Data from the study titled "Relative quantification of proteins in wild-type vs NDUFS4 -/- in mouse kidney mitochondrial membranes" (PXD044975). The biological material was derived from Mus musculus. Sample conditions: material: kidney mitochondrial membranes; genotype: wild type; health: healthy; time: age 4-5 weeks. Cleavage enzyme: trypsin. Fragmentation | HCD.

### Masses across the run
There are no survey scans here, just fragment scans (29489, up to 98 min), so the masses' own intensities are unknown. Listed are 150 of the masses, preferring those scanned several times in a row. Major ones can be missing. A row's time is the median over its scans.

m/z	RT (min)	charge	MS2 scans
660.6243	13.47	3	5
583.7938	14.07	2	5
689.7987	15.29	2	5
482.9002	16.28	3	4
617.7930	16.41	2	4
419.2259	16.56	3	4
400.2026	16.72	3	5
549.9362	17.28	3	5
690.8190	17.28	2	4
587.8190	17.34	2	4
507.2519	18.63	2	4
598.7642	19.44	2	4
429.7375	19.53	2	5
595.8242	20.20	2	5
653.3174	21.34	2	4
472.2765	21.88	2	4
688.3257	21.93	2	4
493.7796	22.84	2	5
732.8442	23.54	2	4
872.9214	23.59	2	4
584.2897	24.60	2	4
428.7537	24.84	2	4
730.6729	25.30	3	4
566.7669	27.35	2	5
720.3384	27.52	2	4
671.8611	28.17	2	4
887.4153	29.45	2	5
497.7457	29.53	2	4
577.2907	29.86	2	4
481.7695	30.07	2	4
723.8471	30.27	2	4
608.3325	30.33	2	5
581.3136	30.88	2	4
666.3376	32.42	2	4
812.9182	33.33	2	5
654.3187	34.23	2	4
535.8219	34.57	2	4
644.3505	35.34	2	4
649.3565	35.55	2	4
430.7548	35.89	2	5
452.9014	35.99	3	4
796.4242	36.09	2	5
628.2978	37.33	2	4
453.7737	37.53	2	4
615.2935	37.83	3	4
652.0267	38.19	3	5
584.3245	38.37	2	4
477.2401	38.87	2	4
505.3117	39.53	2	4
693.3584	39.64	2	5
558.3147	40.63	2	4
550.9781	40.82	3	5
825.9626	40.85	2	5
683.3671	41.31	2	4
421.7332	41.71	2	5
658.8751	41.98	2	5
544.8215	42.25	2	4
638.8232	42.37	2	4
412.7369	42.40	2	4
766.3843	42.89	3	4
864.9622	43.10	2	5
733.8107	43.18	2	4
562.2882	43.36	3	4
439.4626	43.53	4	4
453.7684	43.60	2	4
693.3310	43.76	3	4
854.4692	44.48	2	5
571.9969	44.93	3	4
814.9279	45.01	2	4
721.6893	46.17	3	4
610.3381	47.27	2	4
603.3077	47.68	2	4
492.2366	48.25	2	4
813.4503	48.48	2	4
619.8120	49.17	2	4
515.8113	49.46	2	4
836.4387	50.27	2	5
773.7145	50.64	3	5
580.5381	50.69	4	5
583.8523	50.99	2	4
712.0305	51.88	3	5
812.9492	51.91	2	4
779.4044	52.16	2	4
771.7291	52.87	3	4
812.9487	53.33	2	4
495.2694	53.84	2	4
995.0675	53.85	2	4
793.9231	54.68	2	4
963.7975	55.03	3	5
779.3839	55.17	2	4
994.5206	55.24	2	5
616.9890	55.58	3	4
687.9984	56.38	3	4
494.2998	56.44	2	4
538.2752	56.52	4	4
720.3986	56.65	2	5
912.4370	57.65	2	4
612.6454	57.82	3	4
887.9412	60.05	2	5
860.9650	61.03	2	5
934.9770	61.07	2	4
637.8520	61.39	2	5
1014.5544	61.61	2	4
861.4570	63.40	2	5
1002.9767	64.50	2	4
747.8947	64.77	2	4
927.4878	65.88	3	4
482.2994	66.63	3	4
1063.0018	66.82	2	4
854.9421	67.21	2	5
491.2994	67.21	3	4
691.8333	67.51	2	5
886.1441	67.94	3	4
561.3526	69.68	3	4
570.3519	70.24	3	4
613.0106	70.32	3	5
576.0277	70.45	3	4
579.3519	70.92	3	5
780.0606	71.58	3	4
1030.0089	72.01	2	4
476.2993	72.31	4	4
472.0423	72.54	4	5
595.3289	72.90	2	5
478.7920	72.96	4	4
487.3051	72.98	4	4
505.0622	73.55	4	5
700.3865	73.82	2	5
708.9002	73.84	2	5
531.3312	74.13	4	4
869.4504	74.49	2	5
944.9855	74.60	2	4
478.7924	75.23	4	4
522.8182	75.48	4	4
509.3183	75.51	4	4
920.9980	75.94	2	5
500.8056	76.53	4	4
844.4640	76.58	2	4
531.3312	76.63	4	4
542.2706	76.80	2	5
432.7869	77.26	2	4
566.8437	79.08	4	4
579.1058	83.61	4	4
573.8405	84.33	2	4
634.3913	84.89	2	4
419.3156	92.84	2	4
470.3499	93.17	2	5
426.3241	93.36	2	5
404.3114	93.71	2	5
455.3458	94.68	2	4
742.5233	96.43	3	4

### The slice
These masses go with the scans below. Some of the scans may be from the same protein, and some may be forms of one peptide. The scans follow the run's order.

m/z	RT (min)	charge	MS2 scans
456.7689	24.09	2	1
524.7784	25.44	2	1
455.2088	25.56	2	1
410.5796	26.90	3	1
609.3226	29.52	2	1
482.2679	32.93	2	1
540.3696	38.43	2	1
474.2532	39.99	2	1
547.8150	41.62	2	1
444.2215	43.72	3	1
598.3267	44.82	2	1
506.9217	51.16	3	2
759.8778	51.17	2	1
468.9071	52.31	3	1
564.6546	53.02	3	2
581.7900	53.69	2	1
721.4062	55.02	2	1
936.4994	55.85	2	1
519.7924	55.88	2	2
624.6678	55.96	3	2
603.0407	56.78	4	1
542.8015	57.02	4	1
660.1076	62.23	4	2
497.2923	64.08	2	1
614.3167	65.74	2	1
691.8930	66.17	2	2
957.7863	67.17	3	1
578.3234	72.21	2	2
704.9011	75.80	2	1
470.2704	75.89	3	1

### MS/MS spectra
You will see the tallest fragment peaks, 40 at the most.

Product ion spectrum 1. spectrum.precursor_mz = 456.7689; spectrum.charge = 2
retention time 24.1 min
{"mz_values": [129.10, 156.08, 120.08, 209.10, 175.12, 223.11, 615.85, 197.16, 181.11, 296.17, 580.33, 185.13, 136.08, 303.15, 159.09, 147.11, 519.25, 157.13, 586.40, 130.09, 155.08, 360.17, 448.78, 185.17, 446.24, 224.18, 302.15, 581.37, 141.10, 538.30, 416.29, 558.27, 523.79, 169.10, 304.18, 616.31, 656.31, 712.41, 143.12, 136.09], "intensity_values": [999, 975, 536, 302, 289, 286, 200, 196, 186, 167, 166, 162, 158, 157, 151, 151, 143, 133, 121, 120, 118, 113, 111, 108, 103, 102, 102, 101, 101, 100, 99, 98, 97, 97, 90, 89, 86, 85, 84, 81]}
Fragment assignments:
y1: 156.08
imm F: 120.08
y2: 303.15
y3: 360.17
b2-H2O: 224.18
PGF internal: 302.15
y5: 558.27
First choice: KLLTPGFH [firm]
From: Cytochrome P450 4B1 (Cyp4b1, Q64462)

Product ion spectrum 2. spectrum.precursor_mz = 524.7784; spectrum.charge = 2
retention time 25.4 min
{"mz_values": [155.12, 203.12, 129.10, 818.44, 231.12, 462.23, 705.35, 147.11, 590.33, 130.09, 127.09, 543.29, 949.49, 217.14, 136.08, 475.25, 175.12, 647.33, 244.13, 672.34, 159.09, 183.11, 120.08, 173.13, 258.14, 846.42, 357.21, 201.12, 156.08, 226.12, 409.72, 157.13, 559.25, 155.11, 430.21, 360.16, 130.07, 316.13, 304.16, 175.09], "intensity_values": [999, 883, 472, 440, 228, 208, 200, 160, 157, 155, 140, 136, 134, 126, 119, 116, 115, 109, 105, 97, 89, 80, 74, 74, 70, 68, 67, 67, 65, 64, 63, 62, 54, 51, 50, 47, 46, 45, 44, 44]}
Fragment assignments:
a2: 203.12
y1-H2O: 129.10
y6: 818.44
b2: 231.12
y3: 462.23
y5: 705.35
y1: 147.11
y4: 590.33
y1-NH3: 130.09
LDKW internal: 543.29
y7: 949.49
y7++: 475.25
DK internal: 244.13
imm W: 159.09
y2-H2O: 258.14
LDK internal: 357.21
y6++: 409.72
DKWE internal: 559.25
DKW internal: 430.21
MLD internal: 360.16
WE internal: 316.13
First choice: VMLDKWEK [firm]
From: Cytochrome P450 4B1 (Cyp4b1, Q64462) (or a close relative)

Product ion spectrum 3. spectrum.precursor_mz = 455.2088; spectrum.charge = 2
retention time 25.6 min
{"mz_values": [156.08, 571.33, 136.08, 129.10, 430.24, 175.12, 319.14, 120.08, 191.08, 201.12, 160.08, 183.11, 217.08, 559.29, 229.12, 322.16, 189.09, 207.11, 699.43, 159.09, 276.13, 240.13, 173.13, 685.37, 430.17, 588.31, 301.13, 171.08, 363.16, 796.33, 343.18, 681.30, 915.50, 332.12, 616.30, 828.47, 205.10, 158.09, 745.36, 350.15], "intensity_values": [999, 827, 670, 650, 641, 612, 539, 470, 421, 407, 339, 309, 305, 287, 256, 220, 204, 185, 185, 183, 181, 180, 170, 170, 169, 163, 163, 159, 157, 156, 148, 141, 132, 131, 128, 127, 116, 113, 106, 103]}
Fragment assignments:
y1: 156.08
imm Y: 136.08
y2: 319.14
imm F: 120.08
a2: 201.12
b2: 229.12
y3-NH3: 430.17
y2-H2O: 301.13
SFQ internal: 363.16
y6: 796.33
y5: 681.30
First choice: IDSFQYH [good]
From: Cytochrome P450 4B1 (Cyp4b1, Q64462)

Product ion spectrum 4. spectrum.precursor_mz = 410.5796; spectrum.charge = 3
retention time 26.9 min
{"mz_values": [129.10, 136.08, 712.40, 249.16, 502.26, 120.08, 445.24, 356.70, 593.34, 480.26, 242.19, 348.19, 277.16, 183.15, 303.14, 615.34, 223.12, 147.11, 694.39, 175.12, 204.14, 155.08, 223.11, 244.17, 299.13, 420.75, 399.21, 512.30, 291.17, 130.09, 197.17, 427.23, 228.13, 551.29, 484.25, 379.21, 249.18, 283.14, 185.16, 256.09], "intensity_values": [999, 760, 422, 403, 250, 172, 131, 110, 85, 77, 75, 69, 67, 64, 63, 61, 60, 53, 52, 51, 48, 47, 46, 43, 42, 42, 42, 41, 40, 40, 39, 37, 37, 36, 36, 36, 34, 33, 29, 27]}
Fragment assignments:
y1-H2O: 129.10
imm Y: 136.08
y8: 712.40
a2: 249.16
y6: 502.26
y5: 445.24
y8++: 356.70
LK internal: 242.19
y4: 348.19
b2: 277.16
y7: 615.34
y5++: 223.12
y1: 147.11
y8-H2O: 694.39
y2: 204.14
GP internal: 155.08
GPGS internal: 299.13
y9++: 420.75
y3: 291.17
y1-NH3: 130.09
y5-H2O: 427.23
y6-H2O: 484.25
First choice: LYLKPLGPGSGK [firm]
From: Cytochrome P450 4B1 (Cyp4b1, Q64462)

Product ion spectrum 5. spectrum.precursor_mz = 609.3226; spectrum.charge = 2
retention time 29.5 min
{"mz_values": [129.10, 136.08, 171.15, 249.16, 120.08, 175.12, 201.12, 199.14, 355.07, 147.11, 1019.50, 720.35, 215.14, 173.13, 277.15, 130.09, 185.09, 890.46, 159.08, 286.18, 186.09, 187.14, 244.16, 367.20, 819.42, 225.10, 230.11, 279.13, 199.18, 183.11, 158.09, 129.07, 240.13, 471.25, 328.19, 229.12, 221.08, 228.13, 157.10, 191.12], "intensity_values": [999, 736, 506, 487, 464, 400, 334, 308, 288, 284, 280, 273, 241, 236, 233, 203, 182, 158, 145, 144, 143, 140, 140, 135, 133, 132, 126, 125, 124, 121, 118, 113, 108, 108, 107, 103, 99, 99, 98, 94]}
Fragment assignments:
a2: 171.15
y1: 175.12
b2: 199.14
y9: 1019.50
y6: 720.35
y8: 890.46
y7: 819.42
y1-NH3: 158.09
b3: 328.19
First choice: VVEAVSEELSR [firm]
From: Exocyst complex component 2 (Exoc2, Q9D4H1)

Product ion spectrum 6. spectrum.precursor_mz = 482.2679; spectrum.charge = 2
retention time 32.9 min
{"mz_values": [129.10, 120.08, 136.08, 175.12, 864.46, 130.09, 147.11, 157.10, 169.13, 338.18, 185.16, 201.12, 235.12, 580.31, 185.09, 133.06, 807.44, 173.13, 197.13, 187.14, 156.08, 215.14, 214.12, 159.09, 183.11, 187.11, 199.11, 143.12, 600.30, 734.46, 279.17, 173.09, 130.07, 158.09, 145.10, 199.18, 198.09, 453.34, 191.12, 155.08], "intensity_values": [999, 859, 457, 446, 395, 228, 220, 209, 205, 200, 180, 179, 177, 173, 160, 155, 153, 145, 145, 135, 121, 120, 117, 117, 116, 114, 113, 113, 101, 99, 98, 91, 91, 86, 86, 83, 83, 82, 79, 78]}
Fragment assignments:
a2: 129.10
imm Y: 136.08
y1: 175.12
y8: 864.46
b2: 157.10
y2: 338.18
y4: 580.31
y7: 807.44
b3: 214.12
y1-NH3: 158.09
First choice: VGGGLLEYR [firm]
From: Acyl-coenzyme A thioesterase 2, mitochondrial (Acot2, Q9QYR9) (or a close relative)

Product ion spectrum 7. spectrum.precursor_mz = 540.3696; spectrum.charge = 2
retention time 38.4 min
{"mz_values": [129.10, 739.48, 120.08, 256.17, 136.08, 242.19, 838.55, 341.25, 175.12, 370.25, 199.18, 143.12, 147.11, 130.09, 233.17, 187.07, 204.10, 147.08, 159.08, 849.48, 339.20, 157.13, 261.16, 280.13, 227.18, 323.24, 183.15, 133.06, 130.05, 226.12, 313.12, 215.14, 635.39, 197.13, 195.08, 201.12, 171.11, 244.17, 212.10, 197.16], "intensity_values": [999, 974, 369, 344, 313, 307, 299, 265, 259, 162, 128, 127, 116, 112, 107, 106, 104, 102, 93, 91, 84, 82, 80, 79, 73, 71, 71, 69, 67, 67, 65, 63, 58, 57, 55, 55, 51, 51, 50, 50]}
Fragment assignments:
y6: 739.48
b2: 242.19
y7: 838.55
b3: 341.25
y1: 175.12
y6++: 370.25
PQL internal: 339.20
b3-H2O: 323.24
First choice: IKVPQLILR [tentative]
From: Cytochrome P450 4B1 (Cyp4b1, Q64462), if the peptide is right

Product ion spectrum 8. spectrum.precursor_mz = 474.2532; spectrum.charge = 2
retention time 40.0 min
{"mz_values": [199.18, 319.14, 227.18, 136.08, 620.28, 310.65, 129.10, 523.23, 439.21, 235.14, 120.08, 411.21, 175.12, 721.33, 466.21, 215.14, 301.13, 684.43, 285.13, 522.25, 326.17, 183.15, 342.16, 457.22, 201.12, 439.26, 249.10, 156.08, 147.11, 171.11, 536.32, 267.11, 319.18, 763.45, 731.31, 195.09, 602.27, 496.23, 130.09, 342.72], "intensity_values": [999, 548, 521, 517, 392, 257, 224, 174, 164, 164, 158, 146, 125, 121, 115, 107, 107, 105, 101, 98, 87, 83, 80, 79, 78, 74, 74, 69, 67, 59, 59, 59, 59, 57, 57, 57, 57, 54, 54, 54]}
Fragment assignments:
a2: 199.18
y2: 319.14
b2: 227.18
imm Y: 136.08
y5: 620.28
y5++: 310.65
y4: 523.23
imm F: 120.08
y6: 721.33
y3: 466.21
LT internal: 215.14
y2-H2O: 301.13
FH internal: 285.13
GFH internal: 342.16
First choice: LLTPGFHY [firm]
From: Cytochrome P450 4B1 (Cyp4b1, Q64462)

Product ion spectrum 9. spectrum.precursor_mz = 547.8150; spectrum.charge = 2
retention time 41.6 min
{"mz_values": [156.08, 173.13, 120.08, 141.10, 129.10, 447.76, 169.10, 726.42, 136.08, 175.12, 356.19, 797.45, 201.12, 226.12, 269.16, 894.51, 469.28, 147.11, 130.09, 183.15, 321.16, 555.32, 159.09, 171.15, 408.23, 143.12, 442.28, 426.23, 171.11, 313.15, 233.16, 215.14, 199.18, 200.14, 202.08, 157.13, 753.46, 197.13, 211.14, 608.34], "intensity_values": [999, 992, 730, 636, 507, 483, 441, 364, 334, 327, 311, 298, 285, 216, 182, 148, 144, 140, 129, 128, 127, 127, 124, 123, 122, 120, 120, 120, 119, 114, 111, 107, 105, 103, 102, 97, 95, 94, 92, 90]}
Fragment assignments:
y1: 156.08
a2: 173.13
PA-CO internal: 141.10
y9++: 447.76
PA internal: 169.10
y7: 726.42
y3: 356.19
y8: 797.45
b2: 201.12
PAG internal: 226.12
y2: 269.16
y9: 894.51
y4: 469.28
LP-CO internal: 183.15
b5-H2O: 408.23
b5: 426.23
PAGS internal: 313.15
LP internal: 211.14
b7-H2O: 608.34
First choice: SLPAGSLISLH [firm]
From: Cytochrome P450 4B1 (Cyp4b1, Q64462)

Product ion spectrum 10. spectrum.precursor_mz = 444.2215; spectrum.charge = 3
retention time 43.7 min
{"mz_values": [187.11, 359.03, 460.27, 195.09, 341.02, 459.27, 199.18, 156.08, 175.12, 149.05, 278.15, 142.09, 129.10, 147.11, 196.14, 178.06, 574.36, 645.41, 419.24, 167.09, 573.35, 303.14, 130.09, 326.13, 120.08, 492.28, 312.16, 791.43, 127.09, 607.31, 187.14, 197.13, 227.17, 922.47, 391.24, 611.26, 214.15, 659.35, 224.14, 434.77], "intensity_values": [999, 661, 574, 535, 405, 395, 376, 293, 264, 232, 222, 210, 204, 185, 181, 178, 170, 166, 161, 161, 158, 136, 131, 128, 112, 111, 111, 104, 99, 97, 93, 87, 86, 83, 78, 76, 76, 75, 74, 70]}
Fragment assignments:
a2: 187.11
y2: 278.15
y1-H2O: 129.10
y1: 147.11
y1-NH3: 130.09
GHM internal: 326.13
y4: 492.28
y7: 791.43
y5: 607.31
y8: 922.47
y3: 391.24
b6: 611.26
First choice: DVGHMALDTLMK [firm]
From: Cytochrome P450 4B1 (Cyp4b1, Q64462)

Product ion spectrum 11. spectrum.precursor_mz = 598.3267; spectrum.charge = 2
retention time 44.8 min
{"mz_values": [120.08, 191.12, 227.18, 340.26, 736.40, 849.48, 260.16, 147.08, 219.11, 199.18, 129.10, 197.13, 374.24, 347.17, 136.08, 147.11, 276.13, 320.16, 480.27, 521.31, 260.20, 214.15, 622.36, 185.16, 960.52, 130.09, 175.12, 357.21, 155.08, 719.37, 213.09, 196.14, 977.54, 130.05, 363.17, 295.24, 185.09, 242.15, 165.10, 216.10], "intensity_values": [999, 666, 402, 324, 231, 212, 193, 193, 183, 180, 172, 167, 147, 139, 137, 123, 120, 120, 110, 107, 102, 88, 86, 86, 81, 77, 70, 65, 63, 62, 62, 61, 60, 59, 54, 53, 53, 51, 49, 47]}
Fragment assignments:
imm F: 120.08
a2: 191.12
y6: 736.40
y7: 849.48
b2: 219.11
y1-H2O: 129.10
y3: 374.24
b3: 347.17
y1: 147.11
FQ internal: 276.13
y8-H2O++: 480.27
y4: 521.31
y2: 260.20
QI-CO internal: 214.15
y5: 622.36
y8-NH3: 960.52
y1-NH3: 130.09
y3-NH3: 357.21
y6-NH3: 719.37
y8: 977.54
NTF internal: 363.17
QI internal: 242.15
NT internal: 216.10
First choice: AFQINTFNLK [firm]
From: Lysosome-associated membrane glycoprotein 2 (Lamp2, P17047)

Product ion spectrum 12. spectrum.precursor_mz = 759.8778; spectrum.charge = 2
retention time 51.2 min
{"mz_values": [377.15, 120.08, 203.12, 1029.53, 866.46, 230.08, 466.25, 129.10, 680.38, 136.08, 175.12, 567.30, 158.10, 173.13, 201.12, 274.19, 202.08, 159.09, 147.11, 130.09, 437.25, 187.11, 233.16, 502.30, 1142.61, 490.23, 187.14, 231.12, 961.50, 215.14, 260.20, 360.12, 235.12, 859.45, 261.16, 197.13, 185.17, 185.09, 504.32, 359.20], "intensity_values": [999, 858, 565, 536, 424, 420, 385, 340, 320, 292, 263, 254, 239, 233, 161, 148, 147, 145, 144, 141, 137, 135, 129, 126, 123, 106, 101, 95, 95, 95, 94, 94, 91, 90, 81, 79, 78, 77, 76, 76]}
Fragment assignments:
b3: 377.15
imm F: 120.08
y8: 1029.53
y7: 866.46
b2: 230.08
y4: 466.25
y6: 680.38
imm Y: 136.08
y1: 175.12
y5: 567.30
a2: 202.08
imm W: 159.09
FI-CO internal: 233.16
y9: 1142.61
b4: 490.23
LT-CO internal: 187.14
LT internal: 215.14
b3-NH3: 360.12
PH internal: 235.12
FI internal: 261.16
LT-H2O internal: 197.13
First choice: NDFIYWLTPHGR [firm]
From: Cytochrome P450 4B1 (Cyp4b1, Q64462)

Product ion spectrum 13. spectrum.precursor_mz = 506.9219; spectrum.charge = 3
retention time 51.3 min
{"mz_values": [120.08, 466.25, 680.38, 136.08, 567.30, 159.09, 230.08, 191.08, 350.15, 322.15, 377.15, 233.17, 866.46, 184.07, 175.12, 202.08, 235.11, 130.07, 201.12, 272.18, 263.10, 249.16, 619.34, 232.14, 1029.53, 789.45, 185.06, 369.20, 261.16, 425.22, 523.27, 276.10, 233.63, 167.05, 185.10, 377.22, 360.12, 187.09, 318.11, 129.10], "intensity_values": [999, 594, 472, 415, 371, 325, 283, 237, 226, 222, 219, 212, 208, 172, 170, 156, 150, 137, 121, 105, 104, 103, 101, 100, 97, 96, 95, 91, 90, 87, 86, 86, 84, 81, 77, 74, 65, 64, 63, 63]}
The same neutral mass as scan 12, at another charge and at about the same time. Recurring here: scan 12's b2, b3, y1, y4, y5, y6, y7 and y8.
Fragment assignments:
imm F: 120.08
y4: 466.25
y6: 680.38
imm Y: 136.08
y5: 567.30
imm W: 159.09
b2: 230.08
YW internal: 350.15
YW-CO internal: 322.15
b3: 377.15
FI-CO internal: 233.17
y7: 866.46
y1: 175.12
a2: 202.08
DF internal: 263.10
y2: 232.14
y8: 1029.53
y3: 369.20
FI internal: 261.16
y7-NH3++: 425.22
y4++: 233.63
y3++: 185.10
b3-NH3: 360.12
First choice: NDFIYWLTPHGR [firm]
From: Cytochrome P450 4B1 (Cyp4b1, Q64462)

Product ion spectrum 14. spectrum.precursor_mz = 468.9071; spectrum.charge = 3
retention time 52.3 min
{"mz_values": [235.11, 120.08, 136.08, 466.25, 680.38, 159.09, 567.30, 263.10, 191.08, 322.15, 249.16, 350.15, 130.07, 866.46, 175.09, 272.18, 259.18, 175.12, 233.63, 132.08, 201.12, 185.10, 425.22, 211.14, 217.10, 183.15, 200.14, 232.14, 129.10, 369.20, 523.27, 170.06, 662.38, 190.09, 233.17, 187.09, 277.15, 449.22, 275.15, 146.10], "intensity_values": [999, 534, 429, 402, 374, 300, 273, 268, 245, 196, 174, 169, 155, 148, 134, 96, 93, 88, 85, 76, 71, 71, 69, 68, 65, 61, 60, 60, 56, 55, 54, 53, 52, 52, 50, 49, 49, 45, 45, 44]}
Relative to scan 12, the neutral mass is about 114.04 Da lighter. Recurring here: that scan's y1, y4, y5, y6 and y7. Moved by the same mass: scan 12's b3 to 263.10 (b2 here).
Fragment assignments:
a2: 235.11
imm F: 120.08
imm Y: 136.08
y4: 466.25
y6: 680.38
imm W: 159.09
y5: 567.30
b2: 263.10
YW-CO internal: 322.15
IY-CO internal: 249.16
YW internal: 350.15
y7: 866.46
y1: 175.12
y4++: 233.63
y3++: 185.10
y7-NH3++: 425.22
y2: 232.14
y3: 369.20
y6-H2O: 662.38
IY internal: 277.15
y4-NH3: 449.22
y5-H2O++: 275.15
First choice: DFIYWLTPHGR [firm]
From: Cytochrome P450 4B1 (Cyp4b1, Q64462)

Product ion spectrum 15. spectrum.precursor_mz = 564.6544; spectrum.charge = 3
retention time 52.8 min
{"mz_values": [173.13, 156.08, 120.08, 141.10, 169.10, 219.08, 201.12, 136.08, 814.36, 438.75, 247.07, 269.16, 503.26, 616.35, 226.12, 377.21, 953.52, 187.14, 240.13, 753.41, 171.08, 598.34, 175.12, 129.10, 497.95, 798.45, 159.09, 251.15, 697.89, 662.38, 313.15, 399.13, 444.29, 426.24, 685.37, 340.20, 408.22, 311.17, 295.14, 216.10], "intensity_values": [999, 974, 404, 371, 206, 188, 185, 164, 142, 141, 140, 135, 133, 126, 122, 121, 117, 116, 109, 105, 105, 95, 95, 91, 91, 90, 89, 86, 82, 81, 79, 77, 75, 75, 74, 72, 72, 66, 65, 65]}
Relative to scan 9, the neutral mass is about 597.33 Da heavier. Shared peaks include that scan's b2, b5, y1 and y2. Shifted by that mass: that scan's y3 to 953.52 (y8 here).
Fragment assignments:
a2: 173.13
y1: 156.08
PA-CO internal: 141.10
PA internal: 169.10
b2: 201.12
imm Y: 136.08
y2: 269.16
y4: 503.26
y5: 616.35
PAG internal: 226.12
y6++: 377.21
y8: 953.52
y6: 753.41
y14+++: 497.95
y2-H2O: 251.15
y13++: 697.89
y12++: 662.38
PAGS internal: 313.15
b5: 426.24
y3: 340.20
b5-H2O: 408.22
AGS internal: 216.10
First choice: SLPAGSLISLHIYALH [firm]
From: Cytochrome P450 4B1 (Cyp4b1, Q64462)

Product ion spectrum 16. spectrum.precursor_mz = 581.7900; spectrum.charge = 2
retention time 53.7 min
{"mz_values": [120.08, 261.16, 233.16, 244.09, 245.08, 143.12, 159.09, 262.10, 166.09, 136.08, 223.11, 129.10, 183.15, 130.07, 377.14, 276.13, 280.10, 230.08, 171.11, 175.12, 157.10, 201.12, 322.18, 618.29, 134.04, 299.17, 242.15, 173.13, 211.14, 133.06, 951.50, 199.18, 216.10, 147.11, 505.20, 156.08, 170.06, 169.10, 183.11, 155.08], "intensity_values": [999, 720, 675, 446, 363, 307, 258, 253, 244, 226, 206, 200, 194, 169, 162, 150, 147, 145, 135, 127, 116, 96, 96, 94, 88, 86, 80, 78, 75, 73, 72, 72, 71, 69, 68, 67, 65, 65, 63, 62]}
Fragment assignments:
imm F: 120.08
y2-H2O: 244.09
y2-NH3: 245.08
y2: 262.10
b3: 377.14
b2: 230.08
b5: 618.29
y1: 134.04
GIQ internal: 299.17
b4: 505.20
First choice: NDFQLIGIQD [firm]
From: Eukaryotic translation initiation factor 5A-1 (Eif5a, P63242)

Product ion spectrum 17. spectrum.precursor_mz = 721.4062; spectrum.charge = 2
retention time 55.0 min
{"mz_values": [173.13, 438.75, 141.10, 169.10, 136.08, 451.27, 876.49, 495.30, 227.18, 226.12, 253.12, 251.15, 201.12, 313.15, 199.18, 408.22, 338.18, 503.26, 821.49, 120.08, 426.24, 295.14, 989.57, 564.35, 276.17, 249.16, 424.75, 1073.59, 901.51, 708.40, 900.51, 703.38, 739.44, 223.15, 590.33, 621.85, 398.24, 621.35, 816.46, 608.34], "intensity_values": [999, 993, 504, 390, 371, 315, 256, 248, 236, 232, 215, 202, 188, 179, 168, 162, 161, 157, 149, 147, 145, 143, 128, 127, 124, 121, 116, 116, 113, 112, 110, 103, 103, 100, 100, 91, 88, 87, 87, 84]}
Compared with scan 15, the neutral mass is about 250.14 Da lighter. Recurring here: that scan's b2 and b5. Shifted by that mass: scan 15's y4 to 253.12 (y2 here), y6 to 503.26 (y4 here), y8 to 703.38 (y6 here).
Fragment assignments:
a2: 173.13
imm Y: 136.08
ISLH internal: 451.27
PAG internal: 226.12
y2: 253.12
b2: 201.12
PAGS internal: 313.15
b5-H2O: 408.22
SLH internal: 338.18
y4: 503.26
b5: 426.24
y10: 1073.59
y6: 703.38
b8: 739.44
y12++ M+1: 621.85
a5: 398.24
y12++: 621.35
y7: 816.46
b7-H2O: 608.34
First choice: SLPAGSLISLHIYA [firm]
From: Cytochrome P450 4B1 (Cyp4b1, Q64462)

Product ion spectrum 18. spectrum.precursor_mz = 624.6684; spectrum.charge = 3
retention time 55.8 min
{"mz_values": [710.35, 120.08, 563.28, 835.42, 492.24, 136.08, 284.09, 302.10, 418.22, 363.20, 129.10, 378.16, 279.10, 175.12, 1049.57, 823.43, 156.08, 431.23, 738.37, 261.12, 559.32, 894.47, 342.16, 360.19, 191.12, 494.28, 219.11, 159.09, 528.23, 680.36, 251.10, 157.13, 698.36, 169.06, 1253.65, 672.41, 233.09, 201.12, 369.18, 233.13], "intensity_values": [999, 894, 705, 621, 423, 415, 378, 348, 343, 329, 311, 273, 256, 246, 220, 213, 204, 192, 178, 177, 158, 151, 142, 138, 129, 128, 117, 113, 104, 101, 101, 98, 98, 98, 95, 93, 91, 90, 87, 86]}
Fragment assignments:
y6: 710.35
imm F: 120.08
y5: 563.28
y4: 492.24
imm Y: 136.08
y3: 363.20
b3: 378.16
b2: 279.10
y1: 175.12
b9: 1049.57
y7: 823.43
b7-H2O++: 431.23
PY internal: 261.12
y8: 894.47
PYV internal: 360.19
FA-CO internal: 191.12
FA internal: 219.11
a2: 251.10
y11: 1253.65
PY-CO internal: 233.13
First choice: YDVLKPYVAIFAESTR [firm]
From: Cytochrome P450 4B1 (Cyp4b1, Q64462)

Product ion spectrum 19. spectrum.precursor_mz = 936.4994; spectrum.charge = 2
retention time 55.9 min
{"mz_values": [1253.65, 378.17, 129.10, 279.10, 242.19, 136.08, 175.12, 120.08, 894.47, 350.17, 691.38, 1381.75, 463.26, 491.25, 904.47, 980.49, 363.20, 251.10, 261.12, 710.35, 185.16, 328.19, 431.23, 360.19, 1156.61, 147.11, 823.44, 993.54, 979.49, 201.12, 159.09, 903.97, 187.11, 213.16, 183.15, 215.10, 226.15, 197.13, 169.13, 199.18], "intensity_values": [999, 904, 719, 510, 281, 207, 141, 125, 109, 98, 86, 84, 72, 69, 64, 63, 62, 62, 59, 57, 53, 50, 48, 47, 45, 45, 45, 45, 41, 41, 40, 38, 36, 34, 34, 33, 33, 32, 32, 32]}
Same neutral mass as scan 18, in a different charge state and at about the same time. Shared peaks include scan 18's b2, b3, y1, y3, y6, y7, y8 and y11.
Fragment assignments:
y11: 1253.65
b3: 378.17
b2: 279.10
LK internal: 242.19
imm Y: 136.08
y1: 175.12
imm F: 120.08
y8: 894.47
a3: 350.17
y12++: 691.38
y12: 1381.75
a4: 463.26
b4: 491.25
y3: 363.20
a2: 251.10
PY internal: 261.12
y6: 710.35
VL-CO internal: 185.16
DVL internal: 328.19
PYVA internal: 431.23
PYV internal: 360.19
y10: 1156.61
y7: 823.44
y9: 993.54
DV-CO internal: 187.11
VL internal: 213.16
DV internal: 215.10
KP internal: 226.15
First choice: YDVLKPYVAIFAESTR [firm]
From: Cytochrome P450 4B1 (Cyp4b1, Q64462)

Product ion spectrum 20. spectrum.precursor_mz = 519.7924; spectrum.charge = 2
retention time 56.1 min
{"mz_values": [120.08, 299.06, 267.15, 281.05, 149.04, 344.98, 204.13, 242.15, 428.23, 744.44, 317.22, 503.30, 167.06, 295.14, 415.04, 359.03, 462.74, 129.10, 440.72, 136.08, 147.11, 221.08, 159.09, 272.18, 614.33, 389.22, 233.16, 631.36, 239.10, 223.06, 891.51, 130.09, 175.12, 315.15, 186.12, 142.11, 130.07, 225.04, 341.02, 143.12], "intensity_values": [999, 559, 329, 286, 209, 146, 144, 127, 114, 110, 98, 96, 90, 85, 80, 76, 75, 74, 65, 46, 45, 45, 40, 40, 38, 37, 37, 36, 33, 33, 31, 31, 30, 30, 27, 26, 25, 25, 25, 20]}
Fragment assignments:
imm F: 120.08
a2: 267.15
y2: 204.13
LQ internal: 242.15
LQW internal: 428.23
y6: 744.44
y3: 317.22
y4: 503.30
b2: 295.14
y1-H2O: 129.10
y1: 147.11
imm W: 159.09
y5-NH3: 614.33
FLQ internal: 389.22
y5: 631.36
y7: 891.51
y1-NH3: 130.09
QW internal: 315.15
y2-H2O: 186.12
First choice: FFLQWIGK [firm]
From: Cytochrome P450 4B1 (Cyp4b1, Q64462)

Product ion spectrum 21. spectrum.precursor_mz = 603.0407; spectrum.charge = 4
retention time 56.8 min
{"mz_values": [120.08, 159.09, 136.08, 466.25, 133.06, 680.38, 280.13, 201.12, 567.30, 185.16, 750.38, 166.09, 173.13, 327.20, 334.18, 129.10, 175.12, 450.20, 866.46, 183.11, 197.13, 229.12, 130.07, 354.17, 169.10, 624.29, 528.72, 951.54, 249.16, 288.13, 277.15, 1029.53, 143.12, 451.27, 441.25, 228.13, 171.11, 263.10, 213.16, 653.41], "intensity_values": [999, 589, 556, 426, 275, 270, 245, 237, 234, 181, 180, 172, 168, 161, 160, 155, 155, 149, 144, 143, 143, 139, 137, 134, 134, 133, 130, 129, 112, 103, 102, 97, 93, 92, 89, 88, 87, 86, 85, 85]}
Against scan 13, the neutral mass is about 890.39 Da heavier. Shared peaks include scan 13's y1, y4, y5, y6, y7 and y8.
Fragment assignments:
imm F: 120.08
imm W: 159.09
imm Y: 136.08
y4: 466.25
y6: 680.38
a2: 201.12
y5: 567.30
y1: 175.12
y7: 866.46
b2: 229.12
IY-CO internal: 249.16
IY internal: 277.15
y8: 1029.53
DF internal: 263.10
First choice: IDSFQYHNDFIYWLTPHGR [good]
From: Cytochrome P450 4B1 (Cyp4b1, Q64462)

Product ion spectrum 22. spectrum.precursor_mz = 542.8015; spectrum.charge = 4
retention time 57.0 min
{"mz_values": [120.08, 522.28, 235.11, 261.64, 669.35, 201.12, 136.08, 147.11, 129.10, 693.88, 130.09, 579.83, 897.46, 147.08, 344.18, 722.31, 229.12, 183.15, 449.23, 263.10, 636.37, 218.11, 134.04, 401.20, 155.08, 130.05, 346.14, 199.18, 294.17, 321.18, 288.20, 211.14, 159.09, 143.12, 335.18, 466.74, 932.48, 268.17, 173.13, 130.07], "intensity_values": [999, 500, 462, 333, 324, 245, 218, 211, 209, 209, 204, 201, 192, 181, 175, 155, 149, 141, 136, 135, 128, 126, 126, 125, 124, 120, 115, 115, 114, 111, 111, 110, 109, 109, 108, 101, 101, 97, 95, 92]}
Fragment assignments:
imm F: 120.08
b4: 522.28
DF-CO internal: 235.11
b4++: 261.64
b5: 669.35
LD-CO internal: 201.12
y1: 147.11
y1-H2O: 129.10
y13++: 693.88
y1-NH3: 130.09
y11++: 579.83
b7: 897.46
LD internal: 229.12
b7++: 449.23
DF internal: 263.10
y12++: 636.37
b2: 294.17
b5++: 335.18
y9++: 466.74
y9: 932.48
First choice: RHLDFLDILLGARDESGIK [good]
From: Cytochrome P450 4B1 (Cyp4b1, Q64462)

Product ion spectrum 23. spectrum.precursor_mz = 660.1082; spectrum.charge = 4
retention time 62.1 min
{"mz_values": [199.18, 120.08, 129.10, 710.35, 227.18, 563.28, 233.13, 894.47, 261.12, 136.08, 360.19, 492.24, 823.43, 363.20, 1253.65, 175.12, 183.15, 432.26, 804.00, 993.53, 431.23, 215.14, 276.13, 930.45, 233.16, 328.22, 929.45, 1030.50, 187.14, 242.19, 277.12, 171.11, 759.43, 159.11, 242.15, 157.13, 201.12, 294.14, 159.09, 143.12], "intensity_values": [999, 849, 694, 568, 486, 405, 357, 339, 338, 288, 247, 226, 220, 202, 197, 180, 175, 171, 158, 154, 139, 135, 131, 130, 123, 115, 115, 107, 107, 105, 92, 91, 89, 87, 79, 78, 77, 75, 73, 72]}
Relative to scan 19, this peptide measures about 765.42 Da heavier. The peaks in common include that scan's y1, y3, y6, y7, y8, y9 and y11.
Fragment assignments:
a2: 199.18
imm F: 120.08
y6: 710.35
b2: 227.18
y5: 563.28
PY-CO internal: 233.13
y8: 894.47
PY internal: 261.12
imm Y: 136.08
PYV internal: 360.19
y4: 492.24
y7: 823.43
y3: 363.20
y11: 1253.65
y1: 175.12
y9: 993.53
PYVA internal: 431.23
LT internal: 215.14
b3: 328.22
LT-CO internal: 187.14
LK internal: 242.19
VA internal: 171.11
VA-CO internal: 143.12
First choice: LLTPGFHYDVLKPYVAIFAESTR [firm]
From: Cytochrome P450 4B1 (Cyp4b1, Q64462)

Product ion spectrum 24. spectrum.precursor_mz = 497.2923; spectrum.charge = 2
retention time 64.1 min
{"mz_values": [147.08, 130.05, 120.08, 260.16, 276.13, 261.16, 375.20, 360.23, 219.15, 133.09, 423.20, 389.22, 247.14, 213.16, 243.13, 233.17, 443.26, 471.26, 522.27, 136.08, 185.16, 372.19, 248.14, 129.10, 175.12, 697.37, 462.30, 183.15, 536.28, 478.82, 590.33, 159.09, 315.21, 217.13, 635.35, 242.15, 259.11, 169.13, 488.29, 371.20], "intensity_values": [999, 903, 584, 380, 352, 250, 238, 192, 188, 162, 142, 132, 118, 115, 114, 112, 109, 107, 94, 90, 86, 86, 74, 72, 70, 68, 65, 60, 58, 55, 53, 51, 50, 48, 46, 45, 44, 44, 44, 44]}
Fragment assignments:
y1: 147.08
y1-NH3: 130.05
imm F: 120.08
y2: 260.16
FQ internal: 276.13
FL internal: 261.16
b3: 375.20
FLV internal: 360.23
a2: 219.15
FQF internal: 423.20
QFL internal: 389.22
b2: 247.14
LV internal: 213.16
y2-NH3: 243.13
FL-CO internal: 233.17
b4: 522.27
LV-CO internal: 185.16
FQ-CO internal: 248.14
FQFL internal: 536.28
b5: 635.35
y2-H2O: 242.15
prec-H2O++: 488.29
First choice: VFQFLVLQ [firm]
From: Large ribosomal subunit protein mL37 (Mrpl37, Q921S7)

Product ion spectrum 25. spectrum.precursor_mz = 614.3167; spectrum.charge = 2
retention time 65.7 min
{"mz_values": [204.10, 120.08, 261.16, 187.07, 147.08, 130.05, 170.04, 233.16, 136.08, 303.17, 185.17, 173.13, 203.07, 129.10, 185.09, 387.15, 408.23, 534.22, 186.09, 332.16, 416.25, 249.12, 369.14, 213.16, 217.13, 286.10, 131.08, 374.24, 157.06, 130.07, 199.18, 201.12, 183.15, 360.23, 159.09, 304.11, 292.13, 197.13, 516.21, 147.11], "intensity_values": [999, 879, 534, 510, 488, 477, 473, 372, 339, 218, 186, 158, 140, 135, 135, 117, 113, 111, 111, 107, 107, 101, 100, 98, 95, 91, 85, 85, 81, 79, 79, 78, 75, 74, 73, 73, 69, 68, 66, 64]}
Fragment assignments:
y2: 204.10
imm F: 120.08
FL internal: 261.16
y2-NH3: 187.07
y1: 147.08
y1-NH3: 130.05
FL-CO internal: 233.16
y3: 303.17
LV-CO internal: 185.17
b2: 203.07
b4-H2O: 387.15
FLF internal: 408.23
b5-H2O: 534.22
y2-H2O: 186.09
y4: 416.25
TF internal: 249.12
LV internal: 213.16
b3-H2O: 286.10
LFL internal: 374.24
FLV internal: 360.23
b3: 304.11
First choice: SDTTFLFLVGQ [firm]
From: Acyl-coenzyme A thioesterase 2, mitochondrial (Acot2, Q9QYR9) (or a close relative)

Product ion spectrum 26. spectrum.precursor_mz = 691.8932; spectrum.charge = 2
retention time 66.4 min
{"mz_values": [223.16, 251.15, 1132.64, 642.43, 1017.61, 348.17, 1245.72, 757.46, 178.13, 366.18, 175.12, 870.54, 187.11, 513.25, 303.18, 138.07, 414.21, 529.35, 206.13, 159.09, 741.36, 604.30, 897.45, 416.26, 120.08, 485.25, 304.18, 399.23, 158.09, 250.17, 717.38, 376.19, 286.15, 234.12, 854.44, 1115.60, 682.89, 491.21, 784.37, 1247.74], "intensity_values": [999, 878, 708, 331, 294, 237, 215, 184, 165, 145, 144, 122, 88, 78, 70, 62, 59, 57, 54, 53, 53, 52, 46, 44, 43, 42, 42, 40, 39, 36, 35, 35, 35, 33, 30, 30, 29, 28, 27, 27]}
Fragment assignments:
a2: 223.16
b2: 251.15
y10: 1132.64
y6: 642.43
y9: 1017.61
b3-H2O: 348.17
y11: 1245.72
y7: 757.46
b3: 366.18
y1: 175.12
y8: 870.54
b4: 513.25
y3: 303.18
y5: 529.35
b6: 741.36
y4: 416.26
imm F: 120.08
a4: 485.25
y4-NH3: 399.23
y1-NH3: 158.09
LDF internal: 376.19
y3-NH3: 286.15
b7: 854.44
y10-NH3: 1115.60
prec-H2O++: 682.89
First choice: HLDFLDILLGAR [firm]
From: Cytochrome P450 4B1 (Cyp4b1, Q64462)

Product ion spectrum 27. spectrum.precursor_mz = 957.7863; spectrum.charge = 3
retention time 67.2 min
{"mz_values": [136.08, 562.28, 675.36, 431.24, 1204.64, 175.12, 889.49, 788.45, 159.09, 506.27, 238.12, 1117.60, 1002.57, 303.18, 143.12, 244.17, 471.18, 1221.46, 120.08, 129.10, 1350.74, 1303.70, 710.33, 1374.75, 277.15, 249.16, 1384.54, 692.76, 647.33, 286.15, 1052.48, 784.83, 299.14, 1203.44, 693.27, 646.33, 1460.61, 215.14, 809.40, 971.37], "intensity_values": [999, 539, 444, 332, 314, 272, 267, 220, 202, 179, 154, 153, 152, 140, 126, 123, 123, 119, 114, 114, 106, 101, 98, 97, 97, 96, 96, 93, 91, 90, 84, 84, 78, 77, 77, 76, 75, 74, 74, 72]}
Fragment assignments:
imm Y: 136.08
y4: 562.28
y5: 675.36
y3: 431.24
y10: 1204.64
y1: 175.12
y7: 889.49
y6: 788.45
y9: 1117.60
y8: 1002.57
y2: 303.18
b12: 1221.46
y11: 1303.70
y12: 1374.75
YL internal: 277.15
YL-CO internal: 249.16
b13: 1384.54
b13++: 692.76
y2-NH3: 286.15
b15++: 784.83
b12-H2O: 1203.44
LT internal: 215.14
b10: 971.37
First choice: GDSGLSHSDN[Deamidated]SYYLAVSDLTLLMQQR [good]
From: Cytochrome P450 4B1 (Cyp4b1, Q64462)

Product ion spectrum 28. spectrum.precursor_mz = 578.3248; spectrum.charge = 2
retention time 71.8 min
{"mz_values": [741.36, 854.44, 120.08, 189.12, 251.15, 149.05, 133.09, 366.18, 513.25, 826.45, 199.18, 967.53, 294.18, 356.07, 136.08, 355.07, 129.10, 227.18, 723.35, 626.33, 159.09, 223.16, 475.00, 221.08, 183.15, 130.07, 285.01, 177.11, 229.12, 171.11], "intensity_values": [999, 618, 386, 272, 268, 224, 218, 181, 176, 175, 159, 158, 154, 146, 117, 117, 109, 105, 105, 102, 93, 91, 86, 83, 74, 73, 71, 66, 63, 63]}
Compared with scan 26, this peptide measures about 227.14 Da lighter. The peaks in common include scan 26's b2, b3, b4, b6 and b7. Moved by the same mass: that scan's y4 to 189.12 (y2 here).
Fragment assignments:
b6: 741.36
b7: 854.44
imm F: 120.08
y2: 189.12
b2: 251.15
b3: 366.18
b4: 513.25
a7: 826.45
IL-CO internal: 199.18
b8: 967.53
IL internal: 227.18
b6-H2O: 723.35
b5: 626.33
a2: 223.16
LD internal: 229.12
y2-H2O: 171.11
First choice: HLDFLDILLG [firm]
From: Cytochrome P450 4B1 (Cyp4b1, Q64462)

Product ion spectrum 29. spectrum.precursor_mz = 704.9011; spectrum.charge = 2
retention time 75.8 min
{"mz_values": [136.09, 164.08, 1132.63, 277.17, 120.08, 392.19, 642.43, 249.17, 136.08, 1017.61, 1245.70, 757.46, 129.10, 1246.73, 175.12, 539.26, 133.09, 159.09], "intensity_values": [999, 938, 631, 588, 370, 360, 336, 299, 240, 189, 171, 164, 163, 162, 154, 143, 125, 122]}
Relative to scan 26, this peptide measures about 26.02 Da heavier. The peaks in common include scan 26's y1, y6, y7, y9, y10 and y11. Shifted by that mass: scan 26's b2 to 277.17, b3 to 392.19, b4 to 539.26.
Fragment assignments:
a1: 136.09
b1: 164.08
y10: 1132.63
b2: 277.17
imm F: 120.08
b3: 392.19
y6: 642.43
a2: 249.17
y9: 1017.61
y11: 1245.70
y7: 757.46
y1: 175.12
b4: 539.26
First choice: [Delta:H(2)C(2)]-HLDFLDILLGAR [good]
From: Cytochrome P450 4B1 (Cyp4b1, Q64462)

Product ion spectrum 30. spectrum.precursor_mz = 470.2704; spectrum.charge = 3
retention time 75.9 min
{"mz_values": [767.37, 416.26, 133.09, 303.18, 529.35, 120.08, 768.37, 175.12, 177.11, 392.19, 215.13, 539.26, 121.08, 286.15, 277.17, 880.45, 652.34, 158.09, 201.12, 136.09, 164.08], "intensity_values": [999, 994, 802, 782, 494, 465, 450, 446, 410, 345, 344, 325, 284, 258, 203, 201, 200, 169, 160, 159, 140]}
Same neutral mass as scan 29, in a different charge state and at about the same time. Recurring here: that scan's b1, b2, b3, b4 and y1.
Fragment assignments:
b6: 767.37
y4: 416.26
y3: 303.18
y5: 529.35
imm F: 120.08
y1: 175.12
b3: 392.19
b4: 539.26
y3-NH3: 286.15
b2: 277.17
b7: 880.45
b5: 652.34
y1-NH3: 158.09
a1: 136.09
b1: 164.08
First choice: [Delta:H(2)C(2)]-HLDFLDILLGAR [good]
From: Cytochrome P450 4B1 (Cyp4b1, Q64462)

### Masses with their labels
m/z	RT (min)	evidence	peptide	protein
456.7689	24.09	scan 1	KLLTPGFH	Cyp4b1
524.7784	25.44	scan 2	VMLDKWEK	Cyp4b1 (or a close relative)
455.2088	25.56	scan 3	IDSFQYH	Cyp4b1
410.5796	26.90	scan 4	LYLKPLGPGSGK	Cyp4b1
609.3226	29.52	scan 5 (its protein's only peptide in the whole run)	VVEAVSEELSR	Exoc2 (rests on one peptide)
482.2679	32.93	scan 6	VGGGLLEYR	Acot2 (or a close relative)
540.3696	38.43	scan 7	IKVPQLILR (uncertain)	Cyp4b1, if the peptide is right
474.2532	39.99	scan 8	LLTPGFHY	Cyp4b1
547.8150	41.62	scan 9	SLPAGSLISLH	Cyp4b1
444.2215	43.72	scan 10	DVGHMALDTLMK	Cyp4b1
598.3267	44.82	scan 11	AFQINTFNLK	Lamp2
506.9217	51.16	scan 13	NDFIYWLTPHGR	Cyp4b1
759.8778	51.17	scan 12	NDFIYWLTPHGR	Cyp4b1
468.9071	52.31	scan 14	DFIYWLTPHGR	Cyp4b1
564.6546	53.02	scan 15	SLPAGSLISLHIYALH	Cyp4b1
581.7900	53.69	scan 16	NDFQLIGIQD	Eif5a
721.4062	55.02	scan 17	SLPAGSLISLHIYA	Cyp4b1
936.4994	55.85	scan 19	YDVLKPYVAIFAESTR	Cyp4b1
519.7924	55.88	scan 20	FFLQWIGK	Cyp4b1
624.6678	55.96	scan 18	YDVLKPYVAIFAESTR	Cyp4b1
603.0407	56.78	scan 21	IDSFQYHNDFIYWLTPHGR	Cyp4b1
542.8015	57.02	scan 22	RHLDFLDILLGARDESGIK	Cyp4b1
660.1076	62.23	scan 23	LLTPGFHYDVLKPYVAIFAESTR	Cyp4b1
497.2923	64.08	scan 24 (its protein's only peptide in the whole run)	VFQFLVLQ	Mrpl37 (rests on one peptide)
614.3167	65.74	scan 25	SDTTFLFLVGQ	Acot2 (or a close relative)
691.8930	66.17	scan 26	HLDFLDILLGAR	Cyp4b1
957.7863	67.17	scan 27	GDSGLSHSDN[Deamidated]SYYLAVSDLTLLMQQR	Cyp4b1
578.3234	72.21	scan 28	HLDFLDILLG	Cyp4b1
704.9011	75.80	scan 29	[Delta:H(2)C(2)]-HLDFLDILLGAR	Cyp4b1
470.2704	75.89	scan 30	[Delta:H(2)C(2)]-HLDFLDILLGAR	Cyp4b1

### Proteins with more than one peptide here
- Scans 1, 2, 3, 4, 8, 9, 10, 12, 13, 14, 15, 17, 18, 19, 20, 21, 22, 23, 26, 27, 28, 29 and 30: 19 peptides of Cytochrome P450 4B1 (Cyp4b1, Q64462). These scans cover residues 117-124, 139-170, 183-194, 200-244, 281-299, 398-413 and 500-511 of its 511 residues. 1 of the peptides could also come from a close relative. Scan 7 may belong here too.
- Scans 6 and 25: 2 peptides of Acyl-coenzyme A thioesterase 2, mitochondrial (Acot2, Q9QYR9). These scans cover residues 207-215 and 353-363 of its 453 residues. Each could also come from a close relative.